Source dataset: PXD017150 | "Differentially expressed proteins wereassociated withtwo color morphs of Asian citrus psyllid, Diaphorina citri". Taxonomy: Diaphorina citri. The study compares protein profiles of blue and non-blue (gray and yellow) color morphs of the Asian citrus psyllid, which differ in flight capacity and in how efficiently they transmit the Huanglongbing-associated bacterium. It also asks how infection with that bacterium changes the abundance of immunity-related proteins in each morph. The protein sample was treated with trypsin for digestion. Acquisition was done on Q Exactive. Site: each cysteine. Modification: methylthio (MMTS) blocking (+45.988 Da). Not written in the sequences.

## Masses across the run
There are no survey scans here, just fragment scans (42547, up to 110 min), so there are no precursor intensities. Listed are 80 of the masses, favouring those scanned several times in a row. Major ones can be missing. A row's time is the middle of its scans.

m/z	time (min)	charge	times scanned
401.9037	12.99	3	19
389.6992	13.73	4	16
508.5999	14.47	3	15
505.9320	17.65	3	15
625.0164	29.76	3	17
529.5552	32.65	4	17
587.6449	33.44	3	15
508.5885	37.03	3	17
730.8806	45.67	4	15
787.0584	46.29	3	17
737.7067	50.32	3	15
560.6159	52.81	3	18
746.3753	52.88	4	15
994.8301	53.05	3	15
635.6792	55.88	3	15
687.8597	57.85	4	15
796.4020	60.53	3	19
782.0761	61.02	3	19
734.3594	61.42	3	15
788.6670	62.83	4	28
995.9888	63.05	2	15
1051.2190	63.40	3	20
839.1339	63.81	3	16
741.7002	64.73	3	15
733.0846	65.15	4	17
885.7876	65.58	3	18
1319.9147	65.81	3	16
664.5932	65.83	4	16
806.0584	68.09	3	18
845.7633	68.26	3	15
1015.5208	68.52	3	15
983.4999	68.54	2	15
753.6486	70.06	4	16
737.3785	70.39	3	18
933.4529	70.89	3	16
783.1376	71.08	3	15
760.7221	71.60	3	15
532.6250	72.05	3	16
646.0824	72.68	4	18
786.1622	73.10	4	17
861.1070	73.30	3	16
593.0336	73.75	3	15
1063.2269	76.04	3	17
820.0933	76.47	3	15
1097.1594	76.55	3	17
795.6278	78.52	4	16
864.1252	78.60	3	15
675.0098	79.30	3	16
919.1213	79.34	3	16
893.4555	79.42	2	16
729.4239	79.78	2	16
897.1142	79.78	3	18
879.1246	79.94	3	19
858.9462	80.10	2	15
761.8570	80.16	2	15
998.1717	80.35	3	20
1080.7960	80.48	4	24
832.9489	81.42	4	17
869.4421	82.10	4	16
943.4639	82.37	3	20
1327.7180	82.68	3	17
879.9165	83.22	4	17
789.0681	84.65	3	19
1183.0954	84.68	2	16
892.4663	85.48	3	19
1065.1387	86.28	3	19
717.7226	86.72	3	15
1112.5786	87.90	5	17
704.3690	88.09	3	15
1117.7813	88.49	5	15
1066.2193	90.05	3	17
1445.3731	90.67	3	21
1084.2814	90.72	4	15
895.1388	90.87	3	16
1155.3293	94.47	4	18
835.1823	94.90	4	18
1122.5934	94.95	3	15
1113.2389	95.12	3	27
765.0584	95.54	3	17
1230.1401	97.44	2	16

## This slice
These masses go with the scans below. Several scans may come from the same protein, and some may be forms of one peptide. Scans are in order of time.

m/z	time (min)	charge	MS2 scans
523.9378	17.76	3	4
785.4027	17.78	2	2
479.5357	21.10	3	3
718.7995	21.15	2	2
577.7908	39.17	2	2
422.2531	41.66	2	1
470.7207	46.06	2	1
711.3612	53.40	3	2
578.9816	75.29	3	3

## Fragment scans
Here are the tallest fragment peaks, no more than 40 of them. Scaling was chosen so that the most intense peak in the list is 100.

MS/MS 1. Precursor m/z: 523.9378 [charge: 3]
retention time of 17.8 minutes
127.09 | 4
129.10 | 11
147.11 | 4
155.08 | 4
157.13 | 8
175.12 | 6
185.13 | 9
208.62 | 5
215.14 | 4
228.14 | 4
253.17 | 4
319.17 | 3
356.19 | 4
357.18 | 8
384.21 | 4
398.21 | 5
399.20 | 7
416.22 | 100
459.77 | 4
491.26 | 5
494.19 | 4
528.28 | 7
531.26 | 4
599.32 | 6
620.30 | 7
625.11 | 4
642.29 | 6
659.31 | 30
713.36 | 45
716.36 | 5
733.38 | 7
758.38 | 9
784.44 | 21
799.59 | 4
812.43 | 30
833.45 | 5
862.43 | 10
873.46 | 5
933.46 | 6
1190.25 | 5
Peak identities:
175.12  y(1) +R
319.17  y(3) +GS
416.22  y(4) +P
208.62  y(4)++
531.26  y(5) +D
659.31  y(6) +Q
758.38  y(7) +V
528.28  b(4)
599.32  b(5) +A
713.36  b(6) +N
357.18  b(6)++
812.43  b(7) +V
398.21  y(4)-H2O
399.20  y(4)-NH3
642.29  y(6)-NH3
253.17  b(2)-NH3
127.09  b(2)-NH3++
784.44  a(7)
155.08  internal PG
228.14  internal VQ
Leading candidate: LREEANVVQDPGSR
ID confidence: almost certain, 99%
Source protein: Phenoloxidase subunit 1-like (LOC103506840, A0A3Q0IMZ9)

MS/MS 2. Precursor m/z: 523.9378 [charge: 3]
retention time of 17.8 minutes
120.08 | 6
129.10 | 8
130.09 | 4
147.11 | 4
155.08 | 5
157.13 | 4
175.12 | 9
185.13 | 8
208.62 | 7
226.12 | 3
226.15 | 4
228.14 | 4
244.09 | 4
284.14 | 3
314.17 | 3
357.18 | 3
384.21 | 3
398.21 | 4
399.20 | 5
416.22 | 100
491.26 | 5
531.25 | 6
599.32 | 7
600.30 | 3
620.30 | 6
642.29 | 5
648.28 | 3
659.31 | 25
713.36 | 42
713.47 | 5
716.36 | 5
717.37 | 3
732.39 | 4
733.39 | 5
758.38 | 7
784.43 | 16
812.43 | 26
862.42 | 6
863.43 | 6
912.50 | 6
Same precursor as scan 1 and at about the same time. Shared peaks include that scan's b(6)++, b(7), y(1), y(4), y(4)++, y(5), y(6) and y(7).
Peak identities:
175.12  y(1) +R
416.22  y(4) +PGS
208.62  y(4)++
531.25  y(5) +D
659.31  y(6) +Q
758.38  y(7) +V
599.32  b(5)
713.36  b(6) +N
357.18  b(6)++
812.43  b(7) +V
398.21  y(4)-H2O
399.20  y(4)-NH3
642.29  y(6)-NH3
784.43  a(7)
155.08  internal PG
228.14  internal VQ
244.09  internal QD
Leading candidate: LREEANVVQDPGSR
ID confidence: almost certain, 99%
Source protein: Phenoloxidase subunit 1-like (LOC103506840, A0A3Q0IMZ9)

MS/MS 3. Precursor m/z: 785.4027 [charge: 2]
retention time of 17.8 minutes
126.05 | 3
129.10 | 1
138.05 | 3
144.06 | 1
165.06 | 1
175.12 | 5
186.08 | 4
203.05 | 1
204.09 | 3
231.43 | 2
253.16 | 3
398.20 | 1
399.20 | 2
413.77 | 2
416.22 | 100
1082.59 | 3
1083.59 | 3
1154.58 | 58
Peak identities:
175.12  y(1) +R
416.22  y(4) +PGS
1154.58  b(10)
399.20  y(4)-NH3
253.16  b(2)-NH3
398.20  b(7)-NH3++
Leading candidate: LREEANVVQDPGSR
ID confidence: about even, 60%
Source protein: Phenoloxidase subunit 1-like (LOC103506840, A0A3Q0IMZ9), if the peptide is right

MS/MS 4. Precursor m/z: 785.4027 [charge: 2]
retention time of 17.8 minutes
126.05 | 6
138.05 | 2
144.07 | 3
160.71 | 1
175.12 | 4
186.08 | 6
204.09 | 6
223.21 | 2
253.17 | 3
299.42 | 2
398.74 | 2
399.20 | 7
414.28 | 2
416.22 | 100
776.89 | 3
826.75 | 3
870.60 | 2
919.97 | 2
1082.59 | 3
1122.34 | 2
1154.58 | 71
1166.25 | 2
Peak identities:
175.12  y(1) +R
416.22  y(4) +PGS
1154.58  b(10)
399.20  y(4)-NH3
253.17  b(2)-NH3
776.89  prec-NH3++
Leading candidate: LREEANVVQDPGSR
ID confidence: about even, 60%
Source protein: Phenoloxidase subunit 1-like (LOC103506840, A0A3Q0IMZ9), if the peptide is right

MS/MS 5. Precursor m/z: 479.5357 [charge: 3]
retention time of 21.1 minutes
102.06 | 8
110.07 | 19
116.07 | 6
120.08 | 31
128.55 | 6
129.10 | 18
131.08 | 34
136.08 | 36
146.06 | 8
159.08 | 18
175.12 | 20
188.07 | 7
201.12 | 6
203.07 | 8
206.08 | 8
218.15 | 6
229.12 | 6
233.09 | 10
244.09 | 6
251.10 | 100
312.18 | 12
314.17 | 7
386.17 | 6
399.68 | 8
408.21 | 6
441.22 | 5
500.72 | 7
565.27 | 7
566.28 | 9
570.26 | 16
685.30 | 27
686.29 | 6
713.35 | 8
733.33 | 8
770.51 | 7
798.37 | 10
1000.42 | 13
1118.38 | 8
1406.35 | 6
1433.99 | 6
Peak identities:
175.12  y(1) +R
312.18  y(2) +H
441.22  y(3) +E
570.26  y(4) +E
685.30  y(5) +D
798.37  y(6) +L
399.68  y(6)++
1000.42  y(8) +SD
500.72  y(8)++
251.10  a(2)
131.08  internal SA-CO
159.08  internal SA
201.12  internal DL-CO
203.07  internal SD
229.12  internal DL
102.06  immonium E
110.07  immonium H
136.08  immonium Y
Leading candidate: DYSASDLDEEHR
ID confidence: almost certain, 99%
Source protein: Phenoloxidase subunit 1-like (LOC103506840, A0A3Q0IMZ9)

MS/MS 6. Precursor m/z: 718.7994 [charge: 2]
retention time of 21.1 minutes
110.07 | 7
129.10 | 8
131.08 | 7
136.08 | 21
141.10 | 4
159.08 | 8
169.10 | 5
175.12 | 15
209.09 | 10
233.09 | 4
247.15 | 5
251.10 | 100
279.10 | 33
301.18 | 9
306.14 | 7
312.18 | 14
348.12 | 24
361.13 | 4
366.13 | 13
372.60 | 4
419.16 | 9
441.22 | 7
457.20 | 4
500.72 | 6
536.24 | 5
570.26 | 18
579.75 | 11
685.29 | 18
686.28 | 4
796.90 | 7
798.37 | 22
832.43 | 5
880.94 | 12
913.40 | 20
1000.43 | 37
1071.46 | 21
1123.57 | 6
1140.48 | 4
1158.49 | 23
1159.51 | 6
The same neutral mass as scan 5, in a different charge state and at about the same time. The peaks in common include that scan's y(1), y(2), y(3), y(4), y(5), y(6), y(8) and y(8)++.
Peak identities:
175.12  y(1) +R
312.18  y(2) +H
441.22  y(3) +E
570.26  y(4) +E
685.29  y(5) +D
798.37  y(6) +L
913.40  y(7) +D
457.20  y(7)++
1000.43  y(8) +S
500.72  y(8)++
1071.46  y(9) +A
536.24  y(9)++
1158.49  y(10) +S
579.75  y(10)++
279.10  b(2) +DY
366.13  b(3) +S
1140.48  y(10)-H2O
348.12  b(3)-H2O
419.16  b(4)-H2O
251.10  a(2)
131.08  internal SA-CO
159.08  internal SA
361.13  internal SASD
110.07  immonium H
136.08  immonium Y
Leading candidate: DYSASDLDEEHR
ID confidence: almost certain, 99%
Source protein: Phenoloxidase subunit 1-like (LOC103506840, A0A3Q0IMZ9)

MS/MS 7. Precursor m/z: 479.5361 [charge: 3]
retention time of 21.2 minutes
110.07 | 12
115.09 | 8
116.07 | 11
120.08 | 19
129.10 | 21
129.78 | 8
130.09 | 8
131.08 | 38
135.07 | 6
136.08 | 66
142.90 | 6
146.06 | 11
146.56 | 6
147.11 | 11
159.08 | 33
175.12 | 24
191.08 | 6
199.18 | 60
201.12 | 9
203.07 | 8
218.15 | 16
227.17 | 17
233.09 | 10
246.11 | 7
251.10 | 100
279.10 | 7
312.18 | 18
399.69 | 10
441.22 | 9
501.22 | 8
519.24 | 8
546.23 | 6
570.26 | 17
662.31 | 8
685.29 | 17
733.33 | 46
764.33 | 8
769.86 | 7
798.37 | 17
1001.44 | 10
Same precursor as scan 5 and at about the same time. Recurring here: that scan's y(1), y(2), y(3), y(4), y(5), y(6) and y(6)++.
Peak identities:
175.12  y(1) +R
312.18  y(2) +H
441.22  y(3) +E
570.26  y(4) +E
685.29  y(5) +D
798.37  y(6) +L
399.69  y(6)++
279.10  b(2) +DY
251.10  a(2)
131.08  internal SA-CO
159.08  internal SA
203.07  internal SD
246.11  internal SAS
110.07  immonium H
136.08  immonium Y
Leading candidate: DYSASDLDEEHR
ID confidence: almost certain, 99%
Source protein: Phenoloxidase subunit 1-like (LOC103506840, A0A3Q0IMZ9)

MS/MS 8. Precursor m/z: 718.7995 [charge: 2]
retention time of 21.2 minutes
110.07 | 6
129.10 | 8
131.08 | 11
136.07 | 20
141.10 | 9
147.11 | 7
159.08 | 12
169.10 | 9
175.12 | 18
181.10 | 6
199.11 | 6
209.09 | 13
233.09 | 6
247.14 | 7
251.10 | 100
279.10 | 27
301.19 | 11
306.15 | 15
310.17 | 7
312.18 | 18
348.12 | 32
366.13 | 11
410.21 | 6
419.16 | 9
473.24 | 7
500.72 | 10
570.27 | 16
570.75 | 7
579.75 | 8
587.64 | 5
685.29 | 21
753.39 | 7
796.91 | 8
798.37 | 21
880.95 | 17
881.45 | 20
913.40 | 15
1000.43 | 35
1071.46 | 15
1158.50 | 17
The same precursor as scan 6 and at about the same time. Recurring here: scan 6's y(5), y(6), y(7), y(8), y(8)++, y(9), y(10) and y(10)++.
Peak identities:
175.12  y(1) +R
312.18  y(2) +H
570.27  y(4) +EE
685.29  y(5) +D
798.37  y(6) +L
913.40  y(7) +D
1000.43  y(8) +S
500.72  y(8)++
1071.46  y(9) +A
1158.50  y(10) +S
579.75  y(10)++
279.10  b(2) +DY
366.13  b(3) +S
570.75  y(10)-H2O++
348.12  b(3)-H2O
419.16  b(4)-H2O
251.10  a(2)
131.08  internal SA-CO
159.08  internal SA
110.07  immonium H
136.07  immonium Y
Leading candidate: DYSASDLDEEHR
ID confidence: almost certain, 99%
Source protein: Phenoloxidase subunit 1-like (LOC103506840, A0A3Q0IMZ9)

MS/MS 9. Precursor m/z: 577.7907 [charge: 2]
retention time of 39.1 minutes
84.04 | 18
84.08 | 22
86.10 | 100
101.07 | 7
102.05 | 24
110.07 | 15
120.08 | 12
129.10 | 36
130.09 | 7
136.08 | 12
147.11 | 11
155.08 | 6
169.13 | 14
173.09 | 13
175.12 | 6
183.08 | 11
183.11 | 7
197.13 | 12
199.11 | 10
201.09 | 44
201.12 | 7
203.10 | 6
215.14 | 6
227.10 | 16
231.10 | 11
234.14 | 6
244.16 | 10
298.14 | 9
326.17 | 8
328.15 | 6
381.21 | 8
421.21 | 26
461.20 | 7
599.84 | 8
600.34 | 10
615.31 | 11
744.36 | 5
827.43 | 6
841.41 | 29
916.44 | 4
Peak identities:
147.11  y(1) +K
234.14  y(2) +S
381.21  y(3) +F
615.31  y(5) +AY
744.36  y(6) +E
841.41  y(7) +P
421.21  y(7)++
201.09  b(2) +EA
129.10  y(1)-H2O
130.09  y(1)-NH3
183.08  b(2)-H2O
102.05  a(1)
173.09  a(2)
199.11  internal PE-CO
227.10  internal PE
298.14  internal PEA
461.20  internal PEAY
84.04  immonium E-H2O
84.08  immonium K-NH3
86.10  immonium L/I
120.08  immonium F
136.08  immonium Y
Leading candidate: EAIPEAYFSK
ID confidence: almost certain, 99%
Source protein: Phenoloxidase subunit 1-like (LOC103506840, A0A3Q0IMZ9)

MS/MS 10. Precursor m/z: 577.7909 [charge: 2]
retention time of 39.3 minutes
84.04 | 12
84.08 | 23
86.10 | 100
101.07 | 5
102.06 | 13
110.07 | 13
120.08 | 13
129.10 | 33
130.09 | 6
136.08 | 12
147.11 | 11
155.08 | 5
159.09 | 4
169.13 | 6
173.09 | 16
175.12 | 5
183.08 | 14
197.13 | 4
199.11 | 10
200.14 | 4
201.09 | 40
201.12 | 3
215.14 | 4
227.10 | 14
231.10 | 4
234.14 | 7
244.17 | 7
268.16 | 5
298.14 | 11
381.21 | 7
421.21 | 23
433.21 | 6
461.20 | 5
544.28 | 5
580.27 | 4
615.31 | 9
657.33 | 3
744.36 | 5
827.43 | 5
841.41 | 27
The same precursor as scan 9 and at about the same time. Shared peaks include that scan's b(2), y(1), y(2), y(3), y(5), y(6), y(7) and y(7)++.
Peak identities:
147.11  y(1) +K
234.14  y(2) +S
381.21  y(3) +F
544.28  y(4) +Y
615.31  y(5) +A
744.36  y(6) +E
841.41  y(7) +P
421.21  y(7)++
201.09  b(2) +EA
129.10  y(1)-H2O
130.09  y(1)-NH3
183.08  b(2)-H2O
102.06  a(1)
173.09  a(2)
199.11  internal PE-CO
227.10  internal PE
298.14  internal PEA
461.20  internal PEAY
84.04  immonium E-H2O
84.08  immonium K-NH3
86.10  immonium L/I
120.08  immonium F
136.08  immonium Y
Leading candidate: EAIPEAYFSK
ID confidence: almost certain, 99%
Source protein: Phenoloxidase subunit 1-like (LOC103506840, A0A3Q0IMZ9)

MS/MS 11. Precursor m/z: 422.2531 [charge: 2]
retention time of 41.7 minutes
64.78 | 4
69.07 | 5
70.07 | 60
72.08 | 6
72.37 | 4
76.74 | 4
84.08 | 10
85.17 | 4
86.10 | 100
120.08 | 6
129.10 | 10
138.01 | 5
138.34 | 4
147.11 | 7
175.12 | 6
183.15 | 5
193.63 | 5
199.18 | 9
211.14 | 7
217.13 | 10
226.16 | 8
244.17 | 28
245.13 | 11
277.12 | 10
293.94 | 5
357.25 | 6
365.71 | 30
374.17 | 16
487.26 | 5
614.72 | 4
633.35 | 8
Peak identities:
147.11  y(1) +K
244.17  y(2) +P
357.25  y(3) +I
365.71  y(6)++ +PFE
211.14  b(2) +IP
487.26  b(4) +FE
129.10  y(1)-H2O
226.16  y(2)-H2O
183.15  a(2)
217.13  internal PF-CO
245.13  internal PF
277.12  internal FE
374.17  internal PFE
70.07  immonium P
84.08  immonium K-NH3
86.10  immonium L/I
120.08  immonium F
Leading candidate: IPFEIPK
ID confidence: almost certain, 98%
Source protein: Phenoloxidase subunit 1-like (LOC103506840, A0A3Q0IMZ9)

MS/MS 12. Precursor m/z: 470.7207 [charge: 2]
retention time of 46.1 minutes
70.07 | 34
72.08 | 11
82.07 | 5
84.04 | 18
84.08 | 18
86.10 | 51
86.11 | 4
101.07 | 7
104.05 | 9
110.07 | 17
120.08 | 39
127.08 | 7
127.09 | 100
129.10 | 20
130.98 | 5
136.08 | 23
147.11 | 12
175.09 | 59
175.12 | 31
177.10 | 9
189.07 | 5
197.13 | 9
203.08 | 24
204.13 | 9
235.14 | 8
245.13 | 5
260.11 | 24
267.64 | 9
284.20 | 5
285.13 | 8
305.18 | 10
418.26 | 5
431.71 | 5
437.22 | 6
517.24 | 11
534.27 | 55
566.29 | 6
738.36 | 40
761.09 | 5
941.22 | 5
Peak identities:
175.12  y(1) +R
437.22  y(3) +FD
534.27  y(4) +P
267.64  y(4)++
738.36  y(6) +GF
203.08  b(2) +AM
260.11  b(3) +G
517.24  y(4)-NH3
175.09  a(2)
189.07  internal MG
245.13  internal FP
70.07  immonium P
104.05  immonium M
120.08  immonium F
Leading candidate: AMGFPFDR
ID confidence: almost certain, 99%
Source protein: Phenoloxidase subunit 1-like (LOC103506840, A0A3Q0IMZ9)

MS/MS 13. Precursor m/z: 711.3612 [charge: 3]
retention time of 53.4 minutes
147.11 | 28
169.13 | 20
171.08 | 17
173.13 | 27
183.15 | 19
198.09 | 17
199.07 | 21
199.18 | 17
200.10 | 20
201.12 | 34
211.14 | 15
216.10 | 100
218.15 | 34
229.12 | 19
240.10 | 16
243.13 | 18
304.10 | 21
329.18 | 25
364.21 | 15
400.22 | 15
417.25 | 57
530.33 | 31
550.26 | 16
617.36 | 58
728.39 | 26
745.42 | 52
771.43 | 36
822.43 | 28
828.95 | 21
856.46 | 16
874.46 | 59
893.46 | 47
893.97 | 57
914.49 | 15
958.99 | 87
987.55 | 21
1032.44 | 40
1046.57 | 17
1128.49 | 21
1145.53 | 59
Peak identities:
147.11  y(1) +K
218.15  y(2) +A
417.25  y(4) +AQ
530.33  y(5) +L
617.36  y(6) +S
745.42  y(7) +Q
874.46  y(8) +E
987.55  y(9) +L
771.43  y(14)++
828.95  y(15)++ +D
893.46  y(16)++ +E
958.99  y(17)++ +M
216.10  b(2) +TN
1032.44  b(9)
1145.53  b(10) +L
201.12  y(2)-NH3
329.18  y(3)-NH3
400.22  y(4)-NH3
728.39  y(7)-NH3
364.21  y(7)-H2O++
856.46  y(8)-H2O
198.09  b(2)-H2O
199.07  b(2)-NH3
1128.49  b(10)-NH3
200.10  internal AQ
243.13  internal LE
893.97  y(16)++ M+1
Leading candidate: TNMEDDRVALLEQSLAQAK
ID confidence: almost certain, 99%
Source protein: Eukaryotic translation initiation factor 5B isoform X3 (LOC103506877, A0A3Q0IMY2)

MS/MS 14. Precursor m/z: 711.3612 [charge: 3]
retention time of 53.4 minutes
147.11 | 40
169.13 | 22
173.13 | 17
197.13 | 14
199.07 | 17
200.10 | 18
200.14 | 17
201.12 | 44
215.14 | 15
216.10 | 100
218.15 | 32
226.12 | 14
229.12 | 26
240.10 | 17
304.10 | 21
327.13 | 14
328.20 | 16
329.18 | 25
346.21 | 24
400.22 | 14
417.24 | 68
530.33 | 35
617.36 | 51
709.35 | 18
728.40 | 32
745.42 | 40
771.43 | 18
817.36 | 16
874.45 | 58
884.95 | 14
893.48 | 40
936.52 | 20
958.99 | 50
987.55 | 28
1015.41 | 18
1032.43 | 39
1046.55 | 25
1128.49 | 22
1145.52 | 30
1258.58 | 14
Same precursor as scan 13 and at about the same time. Shared peaks include scan 13's y(5), y(6), y(7), y(8), y(9), y(14)++, y(16)++ and y(17)++.
Peak identities:
147.11  y(1) +K
218.15  y(2) +A
346.21  y(3) +Q
417.24  y(4) +A
530.33  y(5) +L
617.36  y(6) +S
745.42  y(7) +Q
874.45  y(8) +E
987.55  y(9) +L
771.43  y(14)++
893.48  y(16)++ +ED
958.99  y(17)++ +M
216.10  b(2) +TN
1032.43  b(9)
1145.52  b(10) +L
200.14  y(2)-H2O
201.12  y(2)-NH3
328.20  y(3)-H2O
329.18  y(3)-NH3
400.22  y(4)-NH3
728.40  y(7)-NH3
884.95  y(16)-NH3++
199.07  b(2)-NH3
1015.41  b(9)-NH3
1128.49  b(10)-NH3
200.10  internal AQ
Leading candidate: TNMEDDRVALLEQSLAQAK
ID confidence: almost certain, 99%
Source protein: Eukaryotic translation initiation factor 5B isoform X3 (LOC103506877, A0A3Q0IMY2)

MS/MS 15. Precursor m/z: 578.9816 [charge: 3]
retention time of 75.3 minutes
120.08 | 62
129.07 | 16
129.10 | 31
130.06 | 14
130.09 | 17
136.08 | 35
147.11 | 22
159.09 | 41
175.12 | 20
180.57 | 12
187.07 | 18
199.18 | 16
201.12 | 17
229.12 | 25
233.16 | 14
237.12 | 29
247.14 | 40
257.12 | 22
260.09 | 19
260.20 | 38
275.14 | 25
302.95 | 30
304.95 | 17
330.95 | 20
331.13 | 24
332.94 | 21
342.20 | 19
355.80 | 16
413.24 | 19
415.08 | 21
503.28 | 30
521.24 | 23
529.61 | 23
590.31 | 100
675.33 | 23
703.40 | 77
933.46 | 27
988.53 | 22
Peak identities:
147.11  y(1) +K
260.20  y(2) +L
503.28  y(5) +DGA
590.31  y(6) +S
703.40  y(7) +I
988.53  y(10) +DAV
521.24  b(4)
933.46  b(8)
129.10  y(1)-H2O
130.09  y(1)-NH3
237.12  a(2)
129.07  internal GA
187.07  internal DA
201.12  internal IS
229.12  internal LD
257.12  internal QQ
260.09  internal SDG
331.13  internal SDGA
342.20  internal LLD
413.24  internal LLDA
136.08  immonium Y
Leading candidate: TYQQLLDAVISDGALK
ID confidence: almost certain, 99%
Source protein: protein-L-isoaspartate(D-aspartate) O-methyltransferase (LOC103510692, A0A1S3D3H5)

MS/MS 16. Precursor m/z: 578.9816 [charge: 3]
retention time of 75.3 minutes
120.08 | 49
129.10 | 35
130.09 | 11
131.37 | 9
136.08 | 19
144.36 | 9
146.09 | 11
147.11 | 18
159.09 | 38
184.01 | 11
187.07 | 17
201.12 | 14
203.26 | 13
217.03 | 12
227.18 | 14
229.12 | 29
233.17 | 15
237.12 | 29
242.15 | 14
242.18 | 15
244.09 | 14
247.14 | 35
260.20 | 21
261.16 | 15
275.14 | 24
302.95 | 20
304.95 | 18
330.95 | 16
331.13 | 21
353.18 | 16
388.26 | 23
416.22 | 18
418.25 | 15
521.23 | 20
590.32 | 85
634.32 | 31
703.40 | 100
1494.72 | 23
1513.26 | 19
Same precursor as scan 15 and at about the same time. Recurring here: scan 15's b(4), y(1), y(2), y(6) and y(7).
Peak identities:
147.11  y(1) +K
260.20  y(2) +L
388.26  y(4) +GA
590.32  y(6) +SD
703.40  y(7) +I
521.23  b(4)
634.32  b(5) +L
129.10  y(1)-H2O
130.09  y(1)-NH3
237.12  a(2)
242.15  internal GAL
244.09  internal DGA
331.13  internal SDGA
136.08  immonium Y
Leading candidate: TYQQLLDAVISDGALK
ID confidence: highly likely, 90%
Source protein: protein-L-isoaspartate(D-aspartate) O-methyltransferase (LOC103510692, A0A1S3D3H5)

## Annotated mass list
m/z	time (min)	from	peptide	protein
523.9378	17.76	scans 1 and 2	LREEANVVQDPGSR	Phenoloxidase subunit 1-like (A0A3Q0IMZ9)
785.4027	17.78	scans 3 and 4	LREEANVVQDPGSR (uncertain)	Phenoloxidase subunit 1-like (A0A3Q0IMZ9), if the peptide is right
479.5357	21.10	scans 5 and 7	DYSASDLDEEHR	Phenoloxidase subunit 1-like (A0A3Q0IMZ9)
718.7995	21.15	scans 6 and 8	DYSASDLDEEHR	Phenoloxidase subunit 1-like (A0A3Q0IMZ9)
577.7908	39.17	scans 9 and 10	EAIPEAYFSK	Phenoloxidase subunit 1-like (A0A3Q0IMZ9)
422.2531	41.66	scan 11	IPFEIPK	Phenoloxidase subunit 1-like (A0A3Q0IMZ9)
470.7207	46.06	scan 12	AMGFPFDR	Phenoloxidase subunit 1-like (A0A3Q0IMZ9)
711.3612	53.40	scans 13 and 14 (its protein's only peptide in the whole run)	TNMEDDRVALLEQSLAQAK	Eukaryotic translation initiation factor 5B isoform X3 (A0A3Q0IMY2) (rests on one peptide)
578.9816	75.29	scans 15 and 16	TYQQLLDAVISDGALK	protein-L-isoaspartate(D-aspartate) O-methyltransferase (A0A1S3D3H5)

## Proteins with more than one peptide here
- Scans 1, 2, 5, 6, 7, 8, 9, 10, 11 and 12: 5 peptides of Phenoloxidase subunit 1-like (LOC103506840, A0A3Q0IMZ9). These scans cover residues 205-237, 310-317 and 443-452 of its 476 residues. Scans 3 and 4 may belong here too.